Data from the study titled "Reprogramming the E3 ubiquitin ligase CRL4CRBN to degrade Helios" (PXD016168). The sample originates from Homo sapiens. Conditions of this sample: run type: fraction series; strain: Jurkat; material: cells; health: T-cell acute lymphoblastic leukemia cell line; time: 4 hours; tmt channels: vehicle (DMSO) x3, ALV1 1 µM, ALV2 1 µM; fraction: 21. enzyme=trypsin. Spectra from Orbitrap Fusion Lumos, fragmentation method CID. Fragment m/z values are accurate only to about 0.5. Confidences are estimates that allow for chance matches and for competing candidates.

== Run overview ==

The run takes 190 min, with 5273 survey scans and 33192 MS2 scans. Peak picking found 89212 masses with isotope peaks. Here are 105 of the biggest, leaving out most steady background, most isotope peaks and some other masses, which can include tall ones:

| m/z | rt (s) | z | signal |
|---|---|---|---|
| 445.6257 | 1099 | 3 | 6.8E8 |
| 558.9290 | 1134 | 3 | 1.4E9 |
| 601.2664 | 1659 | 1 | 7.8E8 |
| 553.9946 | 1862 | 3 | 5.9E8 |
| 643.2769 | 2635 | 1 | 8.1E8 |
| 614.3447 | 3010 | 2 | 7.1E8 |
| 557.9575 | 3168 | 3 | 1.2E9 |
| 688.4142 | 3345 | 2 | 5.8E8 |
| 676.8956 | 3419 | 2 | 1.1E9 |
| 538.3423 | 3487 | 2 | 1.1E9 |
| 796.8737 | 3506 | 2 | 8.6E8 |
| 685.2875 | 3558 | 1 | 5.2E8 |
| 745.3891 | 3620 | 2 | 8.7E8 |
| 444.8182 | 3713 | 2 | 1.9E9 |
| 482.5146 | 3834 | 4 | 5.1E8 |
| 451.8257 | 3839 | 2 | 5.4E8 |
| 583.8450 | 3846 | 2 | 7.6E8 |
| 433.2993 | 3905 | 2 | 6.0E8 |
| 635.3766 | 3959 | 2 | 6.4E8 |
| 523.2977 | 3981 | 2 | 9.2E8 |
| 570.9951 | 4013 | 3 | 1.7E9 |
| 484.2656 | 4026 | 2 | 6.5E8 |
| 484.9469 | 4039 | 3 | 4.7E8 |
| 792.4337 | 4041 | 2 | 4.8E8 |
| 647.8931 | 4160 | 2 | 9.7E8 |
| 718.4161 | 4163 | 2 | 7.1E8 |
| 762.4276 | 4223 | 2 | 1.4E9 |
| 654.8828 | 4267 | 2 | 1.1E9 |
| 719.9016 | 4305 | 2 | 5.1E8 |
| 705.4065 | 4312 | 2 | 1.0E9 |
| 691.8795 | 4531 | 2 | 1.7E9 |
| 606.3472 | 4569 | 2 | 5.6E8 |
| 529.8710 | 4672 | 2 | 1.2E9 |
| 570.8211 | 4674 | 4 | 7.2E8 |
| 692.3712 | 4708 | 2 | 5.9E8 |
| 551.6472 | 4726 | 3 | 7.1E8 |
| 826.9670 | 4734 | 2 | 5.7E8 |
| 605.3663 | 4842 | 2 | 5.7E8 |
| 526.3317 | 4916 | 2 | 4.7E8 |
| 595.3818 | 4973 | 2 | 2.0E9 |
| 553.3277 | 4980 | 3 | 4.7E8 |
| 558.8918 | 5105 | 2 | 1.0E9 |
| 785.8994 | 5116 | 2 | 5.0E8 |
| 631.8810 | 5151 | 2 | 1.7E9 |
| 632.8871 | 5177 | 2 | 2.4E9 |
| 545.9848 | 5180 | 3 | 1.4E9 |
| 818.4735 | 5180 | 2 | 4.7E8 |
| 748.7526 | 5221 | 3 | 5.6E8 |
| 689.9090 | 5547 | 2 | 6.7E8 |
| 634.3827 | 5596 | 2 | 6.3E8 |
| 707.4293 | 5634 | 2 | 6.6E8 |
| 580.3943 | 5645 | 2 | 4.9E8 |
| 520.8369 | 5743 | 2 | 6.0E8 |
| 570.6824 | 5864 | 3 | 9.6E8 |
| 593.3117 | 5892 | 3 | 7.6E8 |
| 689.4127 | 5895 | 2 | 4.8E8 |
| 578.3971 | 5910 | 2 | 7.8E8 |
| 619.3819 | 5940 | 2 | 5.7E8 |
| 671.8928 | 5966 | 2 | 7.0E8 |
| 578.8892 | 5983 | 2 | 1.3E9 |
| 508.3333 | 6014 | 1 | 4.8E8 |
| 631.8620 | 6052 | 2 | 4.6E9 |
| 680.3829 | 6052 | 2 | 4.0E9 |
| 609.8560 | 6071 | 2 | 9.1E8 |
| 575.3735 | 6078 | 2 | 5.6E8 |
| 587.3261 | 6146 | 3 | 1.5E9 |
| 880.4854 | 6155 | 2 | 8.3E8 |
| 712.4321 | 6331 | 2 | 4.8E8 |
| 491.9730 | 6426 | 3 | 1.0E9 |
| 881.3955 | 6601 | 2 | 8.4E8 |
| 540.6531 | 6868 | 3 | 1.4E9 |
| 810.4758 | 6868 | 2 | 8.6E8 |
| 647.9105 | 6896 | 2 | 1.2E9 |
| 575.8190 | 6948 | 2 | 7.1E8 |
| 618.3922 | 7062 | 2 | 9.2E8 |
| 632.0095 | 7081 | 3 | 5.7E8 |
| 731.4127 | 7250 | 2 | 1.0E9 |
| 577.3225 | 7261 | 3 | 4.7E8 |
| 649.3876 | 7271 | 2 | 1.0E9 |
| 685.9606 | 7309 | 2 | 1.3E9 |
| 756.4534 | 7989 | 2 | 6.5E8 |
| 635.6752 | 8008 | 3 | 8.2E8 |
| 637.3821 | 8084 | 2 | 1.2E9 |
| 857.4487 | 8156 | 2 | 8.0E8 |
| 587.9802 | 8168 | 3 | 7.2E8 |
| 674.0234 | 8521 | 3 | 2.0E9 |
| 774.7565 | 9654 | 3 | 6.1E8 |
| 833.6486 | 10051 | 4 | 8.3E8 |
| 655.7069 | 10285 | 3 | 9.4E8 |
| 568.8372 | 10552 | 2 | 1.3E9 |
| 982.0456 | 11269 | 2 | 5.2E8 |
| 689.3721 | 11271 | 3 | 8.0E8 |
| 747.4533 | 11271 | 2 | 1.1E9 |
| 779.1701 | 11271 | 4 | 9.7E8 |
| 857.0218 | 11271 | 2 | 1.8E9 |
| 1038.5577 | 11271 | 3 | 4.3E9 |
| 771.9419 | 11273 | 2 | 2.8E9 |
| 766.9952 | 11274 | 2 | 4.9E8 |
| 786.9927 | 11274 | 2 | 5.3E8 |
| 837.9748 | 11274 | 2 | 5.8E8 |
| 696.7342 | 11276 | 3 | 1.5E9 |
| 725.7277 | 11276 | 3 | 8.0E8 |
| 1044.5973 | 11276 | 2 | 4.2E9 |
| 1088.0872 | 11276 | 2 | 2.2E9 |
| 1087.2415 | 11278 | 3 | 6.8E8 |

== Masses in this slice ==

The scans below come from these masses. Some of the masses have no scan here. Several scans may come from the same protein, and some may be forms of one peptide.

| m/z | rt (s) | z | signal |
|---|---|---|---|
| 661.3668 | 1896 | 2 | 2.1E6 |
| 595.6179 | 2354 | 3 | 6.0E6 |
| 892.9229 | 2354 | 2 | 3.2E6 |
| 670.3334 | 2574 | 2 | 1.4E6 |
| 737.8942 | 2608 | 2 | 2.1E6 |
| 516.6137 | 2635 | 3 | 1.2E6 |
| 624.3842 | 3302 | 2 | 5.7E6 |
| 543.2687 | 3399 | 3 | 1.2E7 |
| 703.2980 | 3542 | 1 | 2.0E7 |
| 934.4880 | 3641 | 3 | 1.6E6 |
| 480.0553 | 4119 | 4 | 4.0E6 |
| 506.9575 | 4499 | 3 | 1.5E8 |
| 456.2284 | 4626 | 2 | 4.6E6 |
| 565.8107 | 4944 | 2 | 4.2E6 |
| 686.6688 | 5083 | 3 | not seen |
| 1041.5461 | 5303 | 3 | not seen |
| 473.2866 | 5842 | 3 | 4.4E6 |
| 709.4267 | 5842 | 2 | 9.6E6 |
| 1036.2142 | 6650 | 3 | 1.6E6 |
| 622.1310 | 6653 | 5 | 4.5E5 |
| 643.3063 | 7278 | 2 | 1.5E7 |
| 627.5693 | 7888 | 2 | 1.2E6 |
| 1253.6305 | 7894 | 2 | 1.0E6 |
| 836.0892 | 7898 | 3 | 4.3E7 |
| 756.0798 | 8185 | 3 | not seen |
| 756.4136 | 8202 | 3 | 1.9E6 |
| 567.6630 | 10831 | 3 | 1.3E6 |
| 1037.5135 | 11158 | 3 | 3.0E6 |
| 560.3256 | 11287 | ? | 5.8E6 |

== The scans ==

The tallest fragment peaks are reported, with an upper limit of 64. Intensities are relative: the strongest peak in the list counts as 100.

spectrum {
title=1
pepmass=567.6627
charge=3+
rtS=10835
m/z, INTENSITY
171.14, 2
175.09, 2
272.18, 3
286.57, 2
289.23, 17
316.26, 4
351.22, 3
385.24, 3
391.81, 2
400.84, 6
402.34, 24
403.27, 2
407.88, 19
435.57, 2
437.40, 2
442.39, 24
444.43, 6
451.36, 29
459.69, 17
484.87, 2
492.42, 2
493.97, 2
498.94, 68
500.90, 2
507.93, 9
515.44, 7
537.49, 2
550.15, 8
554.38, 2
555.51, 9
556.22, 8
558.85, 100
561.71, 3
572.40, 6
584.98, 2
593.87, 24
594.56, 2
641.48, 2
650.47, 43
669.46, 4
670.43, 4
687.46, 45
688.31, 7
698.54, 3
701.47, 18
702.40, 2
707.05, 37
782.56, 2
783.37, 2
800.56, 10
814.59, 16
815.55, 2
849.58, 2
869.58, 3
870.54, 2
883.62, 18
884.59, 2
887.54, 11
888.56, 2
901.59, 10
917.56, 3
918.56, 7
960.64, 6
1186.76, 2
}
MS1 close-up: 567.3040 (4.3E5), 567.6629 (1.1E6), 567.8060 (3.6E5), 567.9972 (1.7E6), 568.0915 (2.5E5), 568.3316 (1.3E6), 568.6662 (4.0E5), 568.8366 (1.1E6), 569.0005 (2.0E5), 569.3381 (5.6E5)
What it could be:
1. [+229.1629]-TLQELSIDGLLNR [99%]
Assigned peaks: 272.18 [y2-NH3], 289.23 [y2], 385.24 [y3-NH3], 400.84 [y7(2+)], 402.34 [y3], 403.27 [y3 M+1], 407.88 [b5(2+)], 442.39 [b6-H2O(2+)], 451.36 [b6(2+)], 498.94 [b7-H2O(2+)], 500.90 [y9(2+)], 507.93 [b7(2+)], 515.44 [y4], 555.51 [b3-NH3 or y5-NH3], 561.71 [prec-H2O(3+)], 593.87 [b9(2+)], 650.47 [b10(2+)], 669.46 [y6-H2O], 687.46 [y6], 688.31 [y6 M+1], 701.47 [b4], 702.40 [b4 M+1], 707.05 [b11(2+)], 800.56 [y7], 814.59 [b5], 815.55 [b5 M+1], 869.58 [y8-H2O], 883.62 [b6-H2O], 887.54 [y8], 888.56 [y8 M+1], 901.59 [b6], 1186.76 [b9]

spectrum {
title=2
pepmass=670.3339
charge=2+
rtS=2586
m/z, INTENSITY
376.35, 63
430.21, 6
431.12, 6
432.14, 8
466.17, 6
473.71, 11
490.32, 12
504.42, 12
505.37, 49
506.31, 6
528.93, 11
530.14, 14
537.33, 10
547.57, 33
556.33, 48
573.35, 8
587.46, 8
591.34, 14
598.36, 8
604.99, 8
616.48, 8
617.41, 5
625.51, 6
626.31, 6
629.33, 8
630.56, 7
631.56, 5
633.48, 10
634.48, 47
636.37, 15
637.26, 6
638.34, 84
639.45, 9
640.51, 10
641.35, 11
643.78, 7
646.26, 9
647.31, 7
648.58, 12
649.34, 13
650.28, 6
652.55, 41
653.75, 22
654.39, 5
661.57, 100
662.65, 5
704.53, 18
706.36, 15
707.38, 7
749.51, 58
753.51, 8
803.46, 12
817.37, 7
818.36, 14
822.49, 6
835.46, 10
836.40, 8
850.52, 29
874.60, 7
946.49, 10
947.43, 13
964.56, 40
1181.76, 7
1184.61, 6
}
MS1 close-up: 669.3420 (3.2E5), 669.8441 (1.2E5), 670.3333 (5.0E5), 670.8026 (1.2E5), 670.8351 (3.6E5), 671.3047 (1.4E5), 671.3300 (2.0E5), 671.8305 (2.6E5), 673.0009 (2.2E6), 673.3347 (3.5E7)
What it could be:
1. LDFNTDEEK[+229.1629] [99%]
Assigned peaks: 376.35 [y1], 490.32 [b4], 505.37 [y2], 506.31 [y2 M+1], 556.33 [y7(2+)], 573.35 [b5-H2O], 591.34 [b5], 604.99 [y8-H2O(2+)], 616.48 [y3-H2O], 634.48 [y3], 661.57 [prec-H2O(2+)], 706.36 [b6], 707.38 [b6 M+1], 749.51 [y4], 817.37 [b7-H2O], 818.36 [b7-NH3], 835.46 [b7], 850.52 [y5], 946.49 [b8-H2O], 947.43 [b8-NH3], 964.56 [y6]

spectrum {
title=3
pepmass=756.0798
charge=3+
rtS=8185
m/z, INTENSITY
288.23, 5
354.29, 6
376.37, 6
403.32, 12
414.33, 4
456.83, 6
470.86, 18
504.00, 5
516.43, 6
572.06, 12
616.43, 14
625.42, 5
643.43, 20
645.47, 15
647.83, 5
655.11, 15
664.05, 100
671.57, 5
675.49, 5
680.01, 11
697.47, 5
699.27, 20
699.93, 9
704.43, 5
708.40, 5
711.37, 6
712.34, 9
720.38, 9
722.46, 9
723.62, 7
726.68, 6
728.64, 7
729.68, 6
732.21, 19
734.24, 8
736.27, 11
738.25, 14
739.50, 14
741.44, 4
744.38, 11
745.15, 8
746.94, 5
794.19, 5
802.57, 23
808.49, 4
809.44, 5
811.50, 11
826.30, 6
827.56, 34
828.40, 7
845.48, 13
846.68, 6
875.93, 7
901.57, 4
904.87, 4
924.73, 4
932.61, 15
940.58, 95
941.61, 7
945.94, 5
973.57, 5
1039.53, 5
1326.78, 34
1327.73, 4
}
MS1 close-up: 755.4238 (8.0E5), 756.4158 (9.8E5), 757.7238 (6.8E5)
What it could be:
1. [+229.1629]-ITGDPNIPAGQQTVEIDLR [99%]
Assigned peaks: 288.23 [y2], 403.32 [y3], 470.86 [b7(2+)], 516.43 [y4], 616.43 [b4], 645.47 [y5], 655.11 [y12-H2O(2+)], 664.05 [y12(2+)], 720.38 [y13(2+)], 744.38 [y6], 802.57 [b14-H2O(2+)], 809.44 [b6-H2O], 811.50 [b14(2+)], 827.56 [b6], 828.40 [b6 M+1], 845.48 [y7], 846.68 [y7 M+1], 932.61 [b16(2+)], 940.58 [b7], 941.61 [b7 M+1], 973.57 [y8], 1326.78 [y12], 1327.73 [y12 M+1]

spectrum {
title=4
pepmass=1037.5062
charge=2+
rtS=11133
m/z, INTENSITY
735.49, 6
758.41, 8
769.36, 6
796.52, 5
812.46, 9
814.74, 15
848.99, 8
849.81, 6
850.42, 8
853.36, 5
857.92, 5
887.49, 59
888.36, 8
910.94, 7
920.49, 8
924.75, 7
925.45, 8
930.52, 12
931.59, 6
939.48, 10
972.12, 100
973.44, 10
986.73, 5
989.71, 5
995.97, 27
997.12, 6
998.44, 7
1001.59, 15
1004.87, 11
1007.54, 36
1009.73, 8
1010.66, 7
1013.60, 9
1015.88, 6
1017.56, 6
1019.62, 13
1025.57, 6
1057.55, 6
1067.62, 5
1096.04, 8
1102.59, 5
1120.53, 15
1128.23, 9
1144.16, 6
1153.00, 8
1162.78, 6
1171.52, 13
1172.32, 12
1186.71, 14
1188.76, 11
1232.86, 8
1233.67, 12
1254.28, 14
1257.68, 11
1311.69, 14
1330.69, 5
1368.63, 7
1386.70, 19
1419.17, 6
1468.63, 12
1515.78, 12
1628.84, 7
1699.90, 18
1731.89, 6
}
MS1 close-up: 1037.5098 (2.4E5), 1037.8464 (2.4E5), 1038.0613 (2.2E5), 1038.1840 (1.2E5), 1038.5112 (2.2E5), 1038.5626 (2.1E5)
What it could be:
1. [+229.1629]-ITVN[-17.0265]GDSSAEAEELANEI [35%]
Assigned peaks: 812.46 [b6], 1017.56 [y9], 1057.55 [b9], 1186.71 [b10], 1257.68 [b11], 1368.63 [b12-H2O], 1386.70 [b12], 1515.78 [b13], 1628.84 [b14], 1699.90 [b15], 1731.89 [y17]

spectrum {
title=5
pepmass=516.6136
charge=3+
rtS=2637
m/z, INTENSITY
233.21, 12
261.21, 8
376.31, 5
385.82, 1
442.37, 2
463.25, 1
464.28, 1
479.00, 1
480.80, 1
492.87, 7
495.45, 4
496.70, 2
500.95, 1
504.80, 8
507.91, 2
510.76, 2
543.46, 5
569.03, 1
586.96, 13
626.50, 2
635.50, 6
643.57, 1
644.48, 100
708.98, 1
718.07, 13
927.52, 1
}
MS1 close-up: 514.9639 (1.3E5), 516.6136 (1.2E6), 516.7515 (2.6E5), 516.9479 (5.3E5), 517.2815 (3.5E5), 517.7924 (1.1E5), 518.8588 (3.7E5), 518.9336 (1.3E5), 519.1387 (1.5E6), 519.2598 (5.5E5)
What it could be:
1. LFDSTTLEHQK[+229.1629] [99%]
Assigned peaks: 233.21 [a2], 261.21 [b2], 463.25 [b4], 492.87 [y6(2+)], 543.46 [y7(2+)], 586.96 [b10(2+) or y8(2+)], 635.50 [y9-H2O(2+)], 644.48 [y9(2+)], 718.07 [y10(2+)]

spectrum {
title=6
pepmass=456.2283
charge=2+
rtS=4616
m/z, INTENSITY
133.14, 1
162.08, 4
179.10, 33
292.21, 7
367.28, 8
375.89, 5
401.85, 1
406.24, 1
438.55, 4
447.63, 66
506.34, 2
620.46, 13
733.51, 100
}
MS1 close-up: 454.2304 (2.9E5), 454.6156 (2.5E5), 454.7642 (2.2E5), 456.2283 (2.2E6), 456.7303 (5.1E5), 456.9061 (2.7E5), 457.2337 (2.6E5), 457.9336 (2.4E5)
What it could be: unknown

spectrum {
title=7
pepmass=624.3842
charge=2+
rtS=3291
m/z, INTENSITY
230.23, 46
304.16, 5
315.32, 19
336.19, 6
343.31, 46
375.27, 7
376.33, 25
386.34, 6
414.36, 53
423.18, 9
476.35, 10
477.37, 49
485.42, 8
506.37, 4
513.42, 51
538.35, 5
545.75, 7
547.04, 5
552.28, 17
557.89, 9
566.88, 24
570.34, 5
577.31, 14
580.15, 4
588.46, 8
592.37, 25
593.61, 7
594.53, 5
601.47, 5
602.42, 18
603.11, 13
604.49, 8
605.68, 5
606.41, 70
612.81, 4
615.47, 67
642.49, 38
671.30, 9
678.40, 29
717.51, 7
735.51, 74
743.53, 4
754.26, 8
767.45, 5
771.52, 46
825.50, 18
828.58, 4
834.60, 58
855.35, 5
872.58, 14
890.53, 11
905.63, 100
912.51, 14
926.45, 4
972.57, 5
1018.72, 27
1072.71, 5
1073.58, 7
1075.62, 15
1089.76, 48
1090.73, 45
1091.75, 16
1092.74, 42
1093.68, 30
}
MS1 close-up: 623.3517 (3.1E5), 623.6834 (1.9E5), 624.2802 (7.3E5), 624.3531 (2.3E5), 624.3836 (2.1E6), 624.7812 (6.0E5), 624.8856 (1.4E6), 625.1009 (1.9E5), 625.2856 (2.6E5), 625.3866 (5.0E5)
What it could be:
1. [+229.1629]-LAVEETK[+229.1629] [99%]
Assigned peaks: 315.32 [a1], 343.31 [b1], 376.33 [y1], 386.34 [a2], 414.36 [b2], 477.37 [y2], 485.42 [a3], 513.42 [b3], 588.46 [y3-H2O], 606.41 [y3], 615.47 [prec-H2O(2+)], 642.49 [b4], 717.51 [y4-H2O], 735.51 [y4], 743.53 [a5], 771.52 [b5], 834.60 [y5], 872.58 [b6], 905.63 [y6]

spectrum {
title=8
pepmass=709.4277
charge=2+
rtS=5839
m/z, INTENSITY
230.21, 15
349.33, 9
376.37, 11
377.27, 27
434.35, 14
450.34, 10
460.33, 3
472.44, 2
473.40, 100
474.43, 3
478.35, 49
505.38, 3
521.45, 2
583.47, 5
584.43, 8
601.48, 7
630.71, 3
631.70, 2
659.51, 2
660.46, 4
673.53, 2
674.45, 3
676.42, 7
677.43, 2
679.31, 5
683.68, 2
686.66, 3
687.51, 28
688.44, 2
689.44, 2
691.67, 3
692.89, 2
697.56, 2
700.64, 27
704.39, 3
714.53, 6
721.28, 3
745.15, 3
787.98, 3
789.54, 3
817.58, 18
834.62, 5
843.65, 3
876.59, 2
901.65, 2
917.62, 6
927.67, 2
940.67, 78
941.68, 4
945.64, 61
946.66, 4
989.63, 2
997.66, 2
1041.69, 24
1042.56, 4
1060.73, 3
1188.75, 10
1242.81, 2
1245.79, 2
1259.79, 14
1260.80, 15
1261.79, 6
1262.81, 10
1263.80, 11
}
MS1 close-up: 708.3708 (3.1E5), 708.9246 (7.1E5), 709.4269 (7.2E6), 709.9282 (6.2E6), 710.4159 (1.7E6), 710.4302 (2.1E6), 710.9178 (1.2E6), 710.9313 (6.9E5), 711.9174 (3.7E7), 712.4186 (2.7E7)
What it could be:
1. [+229.1629]-FTPELQPK[+229.1629] [99%]
Assigned peaks: 349.33 [a1], 376.37 [y1], 377.27 [b1], 450.34 [a2], 460.33 [b2-H2O], 473.40 [y2], 474.43 [y2 M+1], 478.35 [b2], 521.45 [y7(2+)], 583.47 [y3-H2O], 584.43 [y3-NH3], 601.48 [y3], 676.42 [a4], 697.56 [y4-NH3], 700.64 [prec-H2O(2+)], 704.39 [b4], 714.53 [y4], 789.54 [a5], 817.58 [b5], 843.65 [y5], 917.62 [a6], 927.67 [b6-H2O], 940.67 [y6], 941.68 [y6 M+1], 945.64 [b6], 946.66 [b6 M+1], 1041.69 [y7]

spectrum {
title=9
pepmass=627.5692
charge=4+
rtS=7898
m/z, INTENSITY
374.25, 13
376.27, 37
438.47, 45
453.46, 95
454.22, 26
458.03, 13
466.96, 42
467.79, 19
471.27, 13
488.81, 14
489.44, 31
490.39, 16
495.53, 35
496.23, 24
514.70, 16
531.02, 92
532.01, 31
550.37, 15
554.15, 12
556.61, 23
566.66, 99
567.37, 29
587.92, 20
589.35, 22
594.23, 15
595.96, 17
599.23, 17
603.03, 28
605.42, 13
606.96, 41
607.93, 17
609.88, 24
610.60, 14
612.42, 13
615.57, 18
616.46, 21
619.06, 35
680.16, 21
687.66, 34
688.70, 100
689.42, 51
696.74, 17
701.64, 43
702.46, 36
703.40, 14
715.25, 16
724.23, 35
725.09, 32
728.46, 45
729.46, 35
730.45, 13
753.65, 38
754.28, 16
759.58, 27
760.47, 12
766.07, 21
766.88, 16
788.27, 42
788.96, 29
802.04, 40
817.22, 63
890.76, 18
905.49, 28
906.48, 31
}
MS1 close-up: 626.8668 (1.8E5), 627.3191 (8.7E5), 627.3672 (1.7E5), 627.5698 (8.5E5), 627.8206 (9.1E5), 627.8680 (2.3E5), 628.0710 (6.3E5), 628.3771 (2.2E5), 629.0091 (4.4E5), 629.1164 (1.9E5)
What it could be:
1. [+229.1629]-GLGAAEFGGAAGNVEAPGETFAQR at M+1 [90%]
Assigned peaks: 374.25 [y3], 599.23 [b5], 688.70 [y13(2+)], 701.64 [b14(2+)], 724.23 [y14(2+)], 728.46 [b6], 759.58 [y15(2+)], 766.07 [b15(2+)], 788.27 [y16(2+)], 905.49 [y8]

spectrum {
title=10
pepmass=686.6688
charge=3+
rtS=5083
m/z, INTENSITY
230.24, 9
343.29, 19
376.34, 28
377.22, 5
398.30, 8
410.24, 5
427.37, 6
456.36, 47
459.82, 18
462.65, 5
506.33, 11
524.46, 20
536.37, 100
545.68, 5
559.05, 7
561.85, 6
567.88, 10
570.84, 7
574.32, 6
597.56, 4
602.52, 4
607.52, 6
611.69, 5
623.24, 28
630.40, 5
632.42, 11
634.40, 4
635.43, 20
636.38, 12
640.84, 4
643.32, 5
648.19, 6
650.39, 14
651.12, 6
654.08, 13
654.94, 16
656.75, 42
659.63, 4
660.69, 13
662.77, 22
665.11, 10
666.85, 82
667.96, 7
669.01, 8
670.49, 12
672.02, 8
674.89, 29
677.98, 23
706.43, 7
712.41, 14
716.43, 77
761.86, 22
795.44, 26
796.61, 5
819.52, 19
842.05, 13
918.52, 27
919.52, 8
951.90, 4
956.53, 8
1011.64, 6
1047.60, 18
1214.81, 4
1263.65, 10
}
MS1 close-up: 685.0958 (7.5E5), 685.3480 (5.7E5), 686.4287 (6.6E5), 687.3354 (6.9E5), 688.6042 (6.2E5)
What it could be:
1. [+229.1629]-C[+57.0215]GC[+57.0215]VLVESEC[+57.0215]VC[+57.0215]K[+229.1629] [99%]
Assigned peaks: 376.34 [y1], 377.22 [y1 M+1], 398.30 [y4(2+)], 459.82 [b6(2+)], 506.33 [y6(2+)], 524.46 [b7(2+)], 536.37 [y2], 561.85 [y7-H2O(2+)], 567.88 [b8(2+)], 570.84 [y7(2+)], 632.42 [b9(2+)], 635.43 [y3], 706.43 [b4], 712.41 [b10(2+)], 761.86 [b11(2+)], 795.44 [y4], 796.61 [y4 M+1], 819.52 [b5], 842.05 [b12(2+)], 918.52 [b6], 919.52 [b6 M+1], 1011.64 [y6], 1047.60 [b7], 1263.65 [b9]

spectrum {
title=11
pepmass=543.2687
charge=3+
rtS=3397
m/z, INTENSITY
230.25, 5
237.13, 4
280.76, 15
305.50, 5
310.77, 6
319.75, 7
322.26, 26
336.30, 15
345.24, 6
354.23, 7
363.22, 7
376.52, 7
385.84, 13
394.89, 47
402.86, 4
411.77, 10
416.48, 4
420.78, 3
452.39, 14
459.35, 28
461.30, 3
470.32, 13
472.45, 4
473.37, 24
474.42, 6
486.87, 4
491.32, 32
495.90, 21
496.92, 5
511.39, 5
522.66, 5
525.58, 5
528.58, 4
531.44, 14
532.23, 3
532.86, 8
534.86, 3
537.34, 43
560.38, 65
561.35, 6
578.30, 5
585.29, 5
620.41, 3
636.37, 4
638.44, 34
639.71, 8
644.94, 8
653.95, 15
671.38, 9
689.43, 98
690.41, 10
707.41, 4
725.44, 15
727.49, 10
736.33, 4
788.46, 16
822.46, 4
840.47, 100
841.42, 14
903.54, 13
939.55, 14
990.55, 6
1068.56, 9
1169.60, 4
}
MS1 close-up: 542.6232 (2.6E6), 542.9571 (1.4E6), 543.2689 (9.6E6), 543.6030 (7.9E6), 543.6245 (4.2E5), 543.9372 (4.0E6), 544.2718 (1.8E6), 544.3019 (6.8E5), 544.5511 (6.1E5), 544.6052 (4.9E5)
What it could be:
1. [+229.1629]-SSSFSDVETHFR [99%]
Assigned peaks: 230.25 [y3(2+)], 280.76 [y4(2+)], 322.26 [y2], 345.24 [y5(2+)], 385.84 [y6-H2O(2+)], 394.89 [y6(2+)], 411.77 [b6-H2O(2+)], 420.78 [b6(2+)], 452.39 [y7(2+)], 459.35 [y3], 461.30 [b7-H2O(2+)], 470.32 [b7(2+)], 473.37 [b3-H2O], 474.42 [b3-H2O M+1], 491.32 [b3], 495.90 [y8(2+)], 534.86 [b8(2+)], 537.34 [prec-H2O(3+)], 560.38 [y4], 561.35 [y4 M+1], 585.29 [b9(2+)], 620.41 [b4-H2O], 638.44 [b4], 644.94 [b10-H2O(2+)], 653.95 [b10(2+)], 671.38 [y5-H2O], 689.43 [y5], 690.41 [y5 M+1], 707.41 [b5-H2O], 725.44 [b5], 727.49 [b11(2+)], 788.46 [y6], 822.46 [b6-H2O], 840.47 [b6], 841.42 [b6 M+1], 903.54 [y7], 939.55 [b7], 990.55 [y8], 1068.56 [b8], 1169.60 [b9]

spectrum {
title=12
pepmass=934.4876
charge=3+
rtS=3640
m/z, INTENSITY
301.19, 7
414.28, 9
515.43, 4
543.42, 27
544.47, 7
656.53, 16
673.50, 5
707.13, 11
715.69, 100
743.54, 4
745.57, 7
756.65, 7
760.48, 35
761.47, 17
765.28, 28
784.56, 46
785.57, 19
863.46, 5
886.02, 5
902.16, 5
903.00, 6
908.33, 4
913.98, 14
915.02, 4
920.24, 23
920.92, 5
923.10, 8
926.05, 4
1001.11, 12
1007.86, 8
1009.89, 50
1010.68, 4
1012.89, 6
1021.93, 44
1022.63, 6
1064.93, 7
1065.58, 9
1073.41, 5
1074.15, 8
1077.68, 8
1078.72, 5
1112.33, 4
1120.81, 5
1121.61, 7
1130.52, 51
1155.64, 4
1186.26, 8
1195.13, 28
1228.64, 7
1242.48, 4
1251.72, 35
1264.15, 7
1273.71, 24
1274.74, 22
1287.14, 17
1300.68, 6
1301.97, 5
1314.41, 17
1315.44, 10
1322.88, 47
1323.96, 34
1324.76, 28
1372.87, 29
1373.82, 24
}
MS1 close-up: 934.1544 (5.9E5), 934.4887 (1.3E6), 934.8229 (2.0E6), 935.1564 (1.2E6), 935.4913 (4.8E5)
What it could be:
1. [+229.1629]-ALELQPSTSTDRPVTSEPTSQATR [99%]
Assigned peaks: 301.19 [b1], 414.28 [b2], 515.43 [a3], 543.42 [b3], 544.47 [b3 M+1], 656.53 [b4], 715.69 [y13(2+)], 760.48 [y7], 761.47 [y7 M+1], 765.28 [b12(2+)], 784.56 [b5], 785.57 [b5 M+1], 913.98 [b15(2+)], 1009.89 [y19(2+)], 1021.93 [b17(2+)], 1077.68 [y10], 1078.72 [y10 M+1], 1120.81 [b19(2+)], 1130.52 [y21(2+)], 1273.71 [y12], 1274.74 [y12 M+1], 1314.41 [b23(2+)], 1372.87 [b11], 1373.82 [b11 M+1]

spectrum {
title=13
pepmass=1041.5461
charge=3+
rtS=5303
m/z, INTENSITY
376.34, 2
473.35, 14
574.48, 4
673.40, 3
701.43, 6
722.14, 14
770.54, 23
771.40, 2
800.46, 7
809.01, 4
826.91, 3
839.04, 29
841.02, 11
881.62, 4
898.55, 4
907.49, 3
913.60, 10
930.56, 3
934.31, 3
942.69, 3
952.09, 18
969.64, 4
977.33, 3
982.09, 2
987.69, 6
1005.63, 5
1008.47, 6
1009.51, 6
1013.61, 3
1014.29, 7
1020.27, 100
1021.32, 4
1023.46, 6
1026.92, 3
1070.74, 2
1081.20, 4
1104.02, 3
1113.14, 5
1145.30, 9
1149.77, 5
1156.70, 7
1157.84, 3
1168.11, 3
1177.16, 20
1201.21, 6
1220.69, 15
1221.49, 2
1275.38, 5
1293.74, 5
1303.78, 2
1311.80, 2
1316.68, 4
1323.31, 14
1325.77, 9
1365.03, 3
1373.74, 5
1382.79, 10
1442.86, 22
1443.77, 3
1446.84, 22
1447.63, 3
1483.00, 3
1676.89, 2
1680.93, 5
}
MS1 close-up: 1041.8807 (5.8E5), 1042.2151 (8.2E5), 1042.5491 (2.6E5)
What it could be:
1. [+229.1629]-M[+15.9949]TPFPATSAAPEPHPSTSTAQPVTPK[+229.1629] [99%]
Assigned peaks: 376.34 [y1], 473.35 [y2], 574.48 [y3], 722.14 [y12(2+)], 770.54 [y5], 771.40 [y5 M+1], 839.04 [y14(2+)], 841.02 [b14(2+)], 881.62 [y6-NH3], 898.55 [y6], 952.09 [y16(2+)], 969.64 [y7], 987.69 [y17(2+)], 1070.74 [y8], 1113.14 [b20(2+)], 1149.77 [b9], 1168.11 [b21-H2O(2+)], 1177.16 [b21(2+)], 1201.21 [y22(2+)], 1220.69 [b10], 1221.49 [b10 M+1], 1316.68 [b24-H2O(2+)], 1323.31 [y24(2+)], 1325.77 [b24(2+)], 1373.74 [y25(2+)], 1442.86 [y12], 1443.77 [y12 M+1], 1446.84 [b12], 1676.89 [y14], 1680.93 [b14]

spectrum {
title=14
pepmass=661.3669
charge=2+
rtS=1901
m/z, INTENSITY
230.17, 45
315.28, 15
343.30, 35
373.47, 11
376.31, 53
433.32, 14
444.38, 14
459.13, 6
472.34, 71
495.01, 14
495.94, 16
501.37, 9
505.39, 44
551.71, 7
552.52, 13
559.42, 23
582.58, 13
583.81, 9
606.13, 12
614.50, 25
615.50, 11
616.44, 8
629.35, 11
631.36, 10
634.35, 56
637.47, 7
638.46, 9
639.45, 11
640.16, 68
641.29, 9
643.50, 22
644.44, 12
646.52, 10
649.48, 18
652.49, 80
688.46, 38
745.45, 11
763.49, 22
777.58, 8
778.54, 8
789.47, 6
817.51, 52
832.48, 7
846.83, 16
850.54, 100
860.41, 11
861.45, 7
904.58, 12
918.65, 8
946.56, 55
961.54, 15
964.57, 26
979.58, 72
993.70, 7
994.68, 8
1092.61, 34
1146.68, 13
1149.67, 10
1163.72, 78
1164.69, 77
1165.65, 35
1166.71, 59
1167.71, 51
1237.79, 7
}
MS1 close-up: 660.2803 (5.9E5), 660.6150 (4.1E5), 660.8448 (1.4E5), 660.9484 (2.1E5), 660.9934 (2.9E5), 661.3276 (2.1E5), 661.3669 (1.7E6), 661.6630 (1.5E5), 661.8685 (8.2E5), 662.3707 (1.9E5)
What it could be:
1. [+229.1629]-LESEEEK[+229.1629] [99%]
Assigned peaks: 315.28 [a1], 343.30 [b1], 373.47 [y4-H2O(2+)], 376.31 [y1], 444.38 [a2], 472.34 [b2], 505.39 [y2], 559.42 [b3], 634.35 [y3], 652.49 [prec-H2O(2+)], 688.46 [b4], 745.45 [y4-H2O], 763.49 [y4], 789.47 [a5], 817.51 [b5], 832.48 [y5-H2O], 850.54 [y5], 946.56 [b6], 961.54 [y6-H2O], 979.58 [y6]

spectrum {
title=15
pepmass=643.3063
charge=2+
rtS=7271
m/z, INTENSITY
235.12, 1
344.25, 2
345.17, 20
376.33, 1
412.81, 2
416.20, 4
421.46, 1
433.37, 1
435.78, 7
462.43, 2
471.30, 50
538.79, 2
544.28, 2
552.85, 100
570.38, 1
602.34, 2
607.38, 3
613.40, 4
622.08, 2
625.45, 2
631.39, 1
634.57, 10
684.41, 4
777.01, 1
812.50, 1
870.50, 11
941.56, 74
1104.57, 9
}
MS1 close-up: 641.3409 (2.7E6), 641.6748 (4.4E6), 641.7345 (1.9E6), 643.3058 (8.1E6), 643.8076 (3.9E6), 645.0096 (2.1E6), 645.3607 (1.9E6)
What it could be:
1. [+229.1629]-NPENWAYY [99%]
Assigned peaks: 344.25 [b1], 345.17 [y2], 416.20 [y3], 570.38 [b3], 602.34 [y4], 634.57 [prec-H2O(2+)], 684.41 [b4], 870.50 [b5], 941.56 [b6], 1104.57 [b7]

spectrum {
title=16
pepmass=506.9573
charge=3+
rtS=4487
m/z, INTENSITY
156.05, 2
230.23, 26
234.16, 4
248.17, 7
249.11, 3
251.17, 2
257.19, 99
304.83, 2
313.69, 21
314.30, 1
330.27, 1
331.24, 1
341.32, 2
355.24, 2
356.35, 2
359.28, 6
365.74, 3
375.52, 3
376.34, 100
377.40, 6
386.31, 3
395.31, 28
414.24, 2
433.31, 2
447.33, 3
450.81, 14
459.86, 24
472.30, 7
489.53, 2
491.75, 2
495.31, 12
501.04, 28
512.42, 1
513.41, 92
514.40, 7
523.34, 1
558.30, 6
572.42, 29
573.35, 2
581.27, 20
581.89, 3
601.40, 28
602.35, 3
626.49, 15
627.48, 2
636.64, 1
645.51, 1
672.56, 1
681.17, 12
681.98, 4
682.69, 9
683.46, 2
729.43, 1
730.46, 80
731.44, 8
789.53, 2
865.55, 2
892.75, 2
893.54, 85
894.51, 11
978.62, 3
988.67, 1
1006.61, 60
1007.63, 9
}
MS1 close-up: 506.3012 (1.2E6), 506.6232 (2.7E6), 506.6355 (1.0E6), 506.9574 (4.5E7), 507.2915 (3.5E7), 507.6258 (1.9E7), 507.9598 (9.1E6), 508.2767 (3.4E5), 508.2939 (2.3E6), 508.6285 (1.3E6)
What it could be:
1. [+229.1629]-EIEEYIHK[+229.1629] [99%]
Assigned peaks: 257.19 [y2(2+)], 313.69 [y3(2+)], 365.74 [b4(2+)], 376.34 [y1], 377.40 [y1 M+1], 386.31 [y4-H2O(2+)], 395.31 [y4(2+)], 447.33 [b5(2+)], 450.81 [y5-H2O(2+)], 459.86 [y5(2+)], 472.30 [b2], 501.04 [prec-H2O(3+)], 513.41 [y2], 514.40 [y2 M+1], 581.27 [y7(2+)], 601.40 [b3], 602.35 [b3 M+1], 626.49 [y3], 627.48 [y3 M+1], 730.46 [b4], 731.44 [b4 M+1], 789.53 [y4], 893.54 [b5], 894.51 [b5 M+1], 1006.61 [b6], 1007.63 [b6 M+1]

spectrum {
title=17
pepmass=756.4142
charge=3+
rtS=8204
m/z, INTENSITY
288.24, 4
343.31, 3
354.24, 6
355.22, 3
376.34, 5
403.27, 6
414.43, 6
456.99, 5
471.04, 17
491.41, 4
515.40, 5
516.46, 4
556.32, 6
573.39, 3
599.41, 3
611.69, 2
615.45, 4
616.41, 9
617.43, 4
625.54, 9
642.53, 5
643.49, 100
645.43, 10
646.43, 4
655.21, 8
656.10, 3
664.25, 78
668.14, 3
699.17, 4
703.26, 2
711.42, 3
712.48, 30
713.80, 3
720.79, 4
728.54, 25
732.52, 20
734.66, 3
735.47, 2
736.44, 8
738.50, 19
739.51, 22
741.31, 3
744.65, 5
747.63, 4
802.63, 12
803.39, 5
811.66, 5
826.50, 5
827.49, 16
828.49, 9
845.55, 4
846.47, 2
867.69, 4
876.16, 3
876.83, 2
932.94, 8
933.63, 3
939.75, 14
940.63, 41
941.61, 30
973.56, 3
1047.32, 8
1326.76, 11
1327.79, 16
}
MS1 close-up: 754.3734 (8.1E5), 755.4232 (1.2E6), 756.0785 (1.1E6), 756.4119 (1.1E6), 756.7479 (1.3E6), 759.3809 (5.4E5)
What it could be:
1. [+229.1629]-ITGDPNIPAGQQTVEIDLR at M+1 [98%]
Assigned peaks: 288.24 [y2], 343.31 [b1], 403.27 [y3], 471.04 [b7(2+)], 615.45 [y11(2+)], 616.41 [b4], 617.43 [b4 M+1], 645.43 [y5], 646.43 [y5 M+1], 664.25 [y12(2+)], 802.63 [b14-H2O(2+)], 811.66 [b14(2+)], 827.49 [b6], 845.55 [y7], 846.47 [y7 M+1], 876.16 [b15(2+)], 932.94 [b16(2+)], 940.63 [b7], 941.61 [b7 M+1], 973.56 [y8], 1326.76 [y12]

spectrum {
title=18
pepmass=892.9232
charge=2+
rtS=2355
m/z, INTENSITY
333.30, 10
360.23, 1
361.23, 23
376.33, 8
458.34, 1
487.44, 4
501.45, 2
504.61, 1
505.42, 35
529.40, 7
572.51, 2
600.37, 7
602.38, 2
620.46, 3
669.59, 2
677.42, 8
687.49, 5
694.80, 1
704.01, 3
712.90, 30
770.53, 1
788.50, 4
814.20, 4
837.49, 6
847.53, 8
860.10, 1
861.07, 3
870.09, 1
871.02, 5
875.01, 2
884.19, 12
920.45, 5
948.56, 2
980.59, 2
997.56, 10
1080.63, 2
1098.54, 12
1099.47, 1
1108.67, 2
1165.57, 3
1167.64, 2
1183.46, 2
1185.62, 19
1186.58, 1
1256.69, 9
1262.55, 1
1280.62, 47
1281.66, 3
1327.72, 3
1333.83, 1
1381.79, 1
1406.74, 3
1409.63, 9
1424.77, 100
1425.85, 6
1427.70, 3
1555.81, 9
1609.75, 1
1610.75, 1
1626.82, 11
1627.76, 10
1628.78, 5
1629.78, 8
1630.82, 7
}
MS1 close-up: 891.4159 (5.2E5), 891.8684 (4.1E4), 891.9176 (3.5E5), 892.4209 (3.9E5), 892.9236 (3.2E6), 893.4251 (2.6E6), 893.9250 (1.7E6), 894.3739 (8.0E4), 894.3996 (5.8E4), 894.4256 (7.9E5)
What it could be:
1. [+229.1629]-MPAASTC[+57.0215]C[+57.0215]GDEK[+229.1629] [99%]
Assigned peaks: 333.30 [a1], 361.23 [b1], 376.33 [y1], 458.34 [b2], 487.44 [y2-H2O], 505.42 [y2], 529.40 [b3], 572.51 [a4], 600.37 [b4], 620.46 [y3], 677.42 [y4], 687.49 [b5], 704.01 [y11-H2O(2+)], 712.90 [y11(2+)], 770.53 [b6-H2O], 788.50 [b6], 837.49 [y5], 884.19 [prec-H2O(2+)], 920.45 [a7], 948.56 [b7], 997.56 [y6], 1098.54 [y7], 1099.47 [y7 M+1], 1108.67 [b8], 1165.57 [b9], 1185.62 [y8], 1186.58 [y8 M+1], 1256.69 [y9], 1262.55 [b10-H2O], 1280.62 [b10], 1281.66 [b10 M+1], 1327.72 [y10], 1406.74 [y11-H2O], 1409.63 [b11], 1424.77 [y11], 1425.85 [y11 M+1]

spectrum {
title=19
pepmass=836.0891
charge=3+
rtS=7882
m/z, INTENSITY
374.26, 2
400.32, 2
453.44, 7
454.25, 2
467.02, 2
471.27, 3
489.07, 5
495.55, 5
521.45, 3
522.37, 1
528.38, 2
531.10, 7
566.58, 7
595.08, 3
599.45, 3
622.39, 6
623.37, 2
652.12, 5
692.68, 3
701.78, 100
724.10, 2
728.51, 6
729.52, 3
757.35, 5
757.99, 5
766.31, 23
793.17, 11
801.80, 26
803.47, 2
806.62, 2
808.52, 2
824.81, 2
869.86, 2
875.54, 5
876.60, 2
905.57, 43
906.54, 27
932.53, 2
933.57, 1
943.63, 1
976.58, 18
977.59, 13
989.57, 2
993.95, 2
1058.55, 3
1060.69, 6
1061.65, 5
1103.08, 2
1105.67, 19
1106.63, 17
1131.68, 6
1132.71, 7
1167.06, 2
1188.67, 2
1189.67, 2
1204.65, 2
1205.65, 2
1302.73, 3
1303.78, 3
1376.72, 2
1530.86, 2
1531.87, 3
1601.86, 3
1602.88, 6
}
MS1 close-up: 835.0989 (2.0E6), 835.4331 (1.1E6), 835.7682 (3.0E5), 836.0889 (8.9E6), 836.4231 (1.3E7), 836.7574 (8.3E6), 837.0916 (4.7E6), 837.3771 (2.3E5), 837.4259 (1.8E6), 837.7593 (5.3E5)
What it could be:
1. [+229.1629]-GLGAAEFGGAAGNVEAPGETFAQR [99%]
Assigned peaks: 374.26 [y3], 400.32 [b2], 453.44 [y8(2+)], 489.07 [y9(2+)], 521.45 [y4], 522.37 [y4 M+1], 528.38 [b4], 595.08 [b12(2+)], 599.45 [b5], 622.39 [y5], 623.37 [y5 M+1], 652.12 [b13(2+)], 701.78 [b14(2+)], 724.10 [y14(2+)], 728.51 [b6], 729.52 [b6 M+1], 766.31 [b15(2+)], 801.80 [b16(2+)], 808.52 [y7], 875.54 [b7], 876.60 [b7 M+1], 905.57 [y8], 906.54 [y8 M+1], 976.58 [y9], 977.59 [y9 M+1], 989.57 [b9], 1060.69 [b10], 1105.67 [y10], 1131.68 [b11], 1188.67 [b12], 1204.65 [y11], 1205.65 [y11 M+1], 1302.73 [b13], 1530.86 [b15], 1601.86 [b16]

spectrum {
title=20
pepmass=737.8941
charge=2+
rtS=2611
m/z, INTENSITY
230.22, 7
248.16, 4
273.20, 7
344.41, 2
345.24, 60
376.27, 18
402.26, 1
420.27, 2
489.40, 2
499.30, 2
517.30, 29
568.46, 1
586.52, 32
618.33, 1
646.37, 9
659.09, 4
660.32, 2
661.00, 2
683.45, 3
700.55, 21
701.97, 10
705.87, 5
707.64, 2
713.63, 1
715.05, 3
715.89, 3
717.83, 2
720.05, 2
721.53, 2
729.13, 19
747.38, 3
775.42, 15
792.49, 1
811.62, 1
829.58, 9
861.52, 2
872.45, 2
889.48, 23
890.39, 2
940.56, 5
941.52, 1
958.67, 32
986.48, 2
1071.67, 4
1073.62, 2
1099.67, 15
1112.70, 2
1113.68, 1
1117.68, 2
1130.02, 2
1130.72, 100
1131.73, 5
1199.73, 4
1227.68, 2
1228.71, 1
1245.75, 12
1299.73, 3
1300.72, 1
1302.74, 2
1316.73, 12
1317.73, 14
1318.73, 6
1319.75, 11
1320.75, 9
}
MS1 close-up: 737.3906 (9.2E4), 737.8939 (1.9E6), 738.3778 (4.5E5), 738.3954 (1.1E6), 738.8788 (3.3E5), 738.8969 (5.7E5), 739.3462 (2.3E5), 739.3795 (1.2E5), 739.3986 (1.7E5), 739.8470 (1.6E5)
What it could be:
1. [+229.1629]-N[+0.9840]GDEENPLK[+229.1629] [99%]
Assigned peaks: 345.24 [b1], 376.27 [y1], 517.30 [b3], 586.52 [y3], 646.37 [b4], 683.45 [y4-NH3], 700.55 [y4], 729.13 [prec-H2O(2+)], 747.38 [a5], 775.42 [b5], 829.58 [y5], 861.52 [a6], 889.48 [b6], 890.39 [b6 M+1], 940.56 [y6-H2O], 958.67 [y6], 986.48 [b7], 1071.67 [a8], 1099.67 [b8], 1130.72 [y8], 1131.73 [y8 M+1]

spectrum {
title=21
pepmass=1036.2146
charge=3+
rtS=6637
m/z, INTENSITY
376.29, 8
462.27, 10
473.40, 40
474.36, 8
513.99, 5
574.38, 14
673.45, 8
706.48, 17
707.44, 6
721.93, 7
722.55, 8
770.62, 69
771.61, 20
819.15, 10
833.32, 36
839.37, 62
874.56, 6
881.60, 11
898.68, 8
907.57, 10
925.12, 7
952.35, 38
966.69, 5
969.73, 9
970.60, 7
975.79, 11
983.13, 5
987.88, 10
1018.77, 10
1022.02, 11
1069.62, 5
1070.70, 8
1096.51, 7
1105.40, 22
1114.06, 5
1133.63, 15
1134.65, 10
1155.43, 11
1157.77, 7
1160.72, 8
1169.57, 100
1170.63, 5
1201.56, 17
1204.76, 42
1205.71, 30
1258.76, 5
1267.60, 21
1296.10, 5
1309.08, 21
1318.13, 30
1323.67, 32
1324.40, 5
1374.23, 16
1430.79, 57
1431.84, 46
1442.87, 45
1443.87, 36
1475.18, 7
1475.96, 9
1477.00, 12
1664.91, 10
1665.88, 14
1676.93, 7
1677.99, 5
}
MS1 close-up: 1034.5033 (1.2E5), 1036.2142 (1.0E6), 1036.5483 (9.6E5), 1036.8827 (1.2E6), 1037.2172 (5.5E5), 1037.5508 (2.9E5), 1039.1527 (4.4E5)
Against scan 13, this peptide measures about 15.99 Da lighter. Shared peaks include that scan's y12, y12(2+), y14, y14(2+), y16(2+), y17(2+), y22(2+) and y24(2+). Shifted by that mass, divided by the ion's charge: scan 13's b9 to 1133.63, b10 to 1204.76, b12 to 1430.79, b14 to 1664.91, b14(2+) to 833.32.
What it could be:
1. [+229.1629]-MTPFPATSAAPEPHPSTSTAQPVTPK[+229.1629] [99%]
Assigned peaks: 376.29 [y1], 462.27 [b2], 473.40 [y2], 474.36 [y2 M+1], 574.38 [y3], 706.48 [b4], 707.44 [b4 M+1], 721.93 [y12(2+)], 770.62 [y5], 771.61 [y5 M+1], 833.32 [b14(2+)], 839.37 [y14(2+)], 874.56 [b6], 881.60 [b15(2+) or y6-NH3], 898.68 [y6], 925.12 [b16(2+)], 952.35 [y16(2+)], 966.69 [b17-H2O(2+)], 969.73 [y7], 975.79 [b17(2+)], 987.88 [y17(2+)], 1069.62 [b19(2+)], 1070.70 [y8], 1105.40 [b20(2+)], 1133.63 [b9], 1134.65 [b9 M+1], 1157.77 [y9], 1169.57 [b21(2+)], 1201.56 [y22(2+)], 1204.76 [b10], 1205.71 [b10 M+1], 1258.76 [y10], 1267.60 [b23(2+)], 1318.13 [b24(2+)], 1323.67 [y24(2+)], 1430.79 [b12], 1431.84 [b12 M+1], 1442.87 [y12], 1443.87 [y12 M+1], 1664.91 [b14], 1676.93 [y14], 1677.99 [y14 M+1]

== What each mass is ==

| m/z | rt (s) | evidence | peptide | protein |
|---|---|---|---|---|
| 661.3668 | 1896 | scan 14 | [+229.1629]-LESEEEK[+229.1629] | RBM5 |
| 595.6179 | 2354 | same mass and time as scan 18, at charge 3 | [+229.1629]-MPAASTC[+57.0215]C[+57.0215]GDEK[+229.1629] | SEC16A |
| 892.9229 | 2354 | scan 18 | [+229.1629]-MPAASTC[+57.0215]C[+57.0215]GDEK[+229.1629] | SEC16A |
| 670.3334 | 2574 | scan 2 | LDFNTDEEK[+229.1629] | MTREX |
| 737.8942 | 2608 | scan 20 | [+229.1629]-N[+0.9840]GDEENPLK[+229.1629] | RBM5 |
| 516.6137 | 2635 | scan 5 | LFDSTTLEHQK[+229.1629] | EIF3I |
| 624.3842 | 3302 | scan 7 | [+229.1629]-LAVEETK[+229.1629] | NAA15 |
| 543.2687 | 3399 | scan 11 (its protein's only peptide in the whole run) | [+229.1629]-SSSFSDVETHFR | ZNF280D (rests on one peptide) |
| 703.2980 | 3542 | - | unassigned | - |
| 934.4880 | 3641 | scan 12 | [+229.1629]-ALELQPSTSTDRPVTSEPTSQATR | MDC1 |
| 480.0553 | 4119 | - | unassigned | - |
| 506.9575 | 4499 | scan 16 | [+229.1629]-EIEEYIHK[+229.1629] | MTREX |
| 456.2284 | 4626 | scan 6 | unassigned | - |
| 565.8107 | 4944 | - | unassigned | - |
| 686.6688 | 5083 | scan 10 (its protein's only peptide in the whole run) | [+229.1629]-C[+57.0215]GC[+57.0215]VLVESEC[+57.0215]VC[+57.0215]K[+229.1629] | ITPRIPL1 (rests on one peptide) |
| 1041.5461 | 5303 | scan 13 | [+229.1629]-M[+15.9949]TPFPATSAAPEPHPSTSTAQPVTPK[+229.1629] | MDC1 |
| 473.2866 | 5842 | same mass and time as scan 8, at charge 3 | [+229.1629]-FTPELQPK[+229.1629] | MDC1 |
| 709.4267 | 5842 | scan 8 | [+229.1629]-FTPELQPK[+229.1629] | MDC1 |
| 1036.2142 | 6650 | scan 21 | [+229.1629]-MTPFPATSAAPEPHPSTSTAQPVTPK[+229.1629] | MDC1 |
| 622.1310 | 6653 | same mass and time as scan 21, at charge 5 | [+229.1629]-MTPFPATSAAPEPHPSTSTAQPVTPK[+229.1629] | MDC1 |
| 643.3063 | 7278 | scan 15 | [+229.1629]-NPENWAYY | NAA15 |
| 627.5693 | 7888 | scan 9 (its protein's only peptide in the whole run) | [+229.1629]-GLGAAEFGGAAGNVEAPGETFAQR at M+1 | POLR2M (rests on one peptide) |
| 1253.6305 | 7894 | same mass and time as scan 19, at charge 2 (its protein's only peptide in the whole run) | [+229.1629]-GLGAAEFGGAAGNVEAPGETFAQR | POLR2M (rests on one peptide) |
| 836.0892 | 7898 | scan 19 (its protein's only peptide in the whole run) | [+229.1629]-GLGAAEFGGAAGNVEAPGETFAQR | POLR2M (rests on one peptide) |
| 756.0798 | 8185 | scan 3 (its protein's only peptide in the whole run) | [+229.1629]-ITGDPNIPAGQQTVEIDLR | FBXO31 (rests on one peptide) |
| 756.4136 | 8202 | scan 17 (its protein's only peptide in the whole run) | [+229.1629]-ITGDPNIPAGQQTVEIDLR at M+1 | FBXO31 (rests on one peptide) |
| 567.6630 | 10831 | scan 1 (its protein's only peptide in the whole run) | [+229.1629]-TLQELSIDGLLNR | PAXBP1 (rests on one peptide) |
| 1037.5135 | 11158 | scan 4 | [+229.1629]-ITVN[-17.0265]GDSSAEAEELANEI (only a guess) | NAA15, if the peptide is right |
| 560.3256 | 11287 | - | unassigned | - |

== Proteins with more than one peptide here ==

- Scans 2 and 16: 2 peptides of Exosome RNA helicase MTR4 (MTREX, P42285). These scans cover residues 409-417 and 639-646 of its 1042 residues.
- Scans 7 and 15: 2 peptides of N-alpha-acetyltransferase 15, NatA auxiliary subunit (NAA15, Q9BXJ9). These scans cover residues 224-230 and 254-261 of its 866 residues. Scan 4 may belong here too.
- Scans 8, 12, 13 and 21: 3 peptides of Mediator of DNA damage checkpoint protein 1 (MDC1, Q14676). These scans cover residues 1115-1140, 1206-1229 and 1799-1806 of its 2089 residues.
- Scans 14 and 20: 2 peptides of RNA-binding protein 5 (RBM5, P52756). These scans cover residues 605-613 and 634-640 of its 815 residues.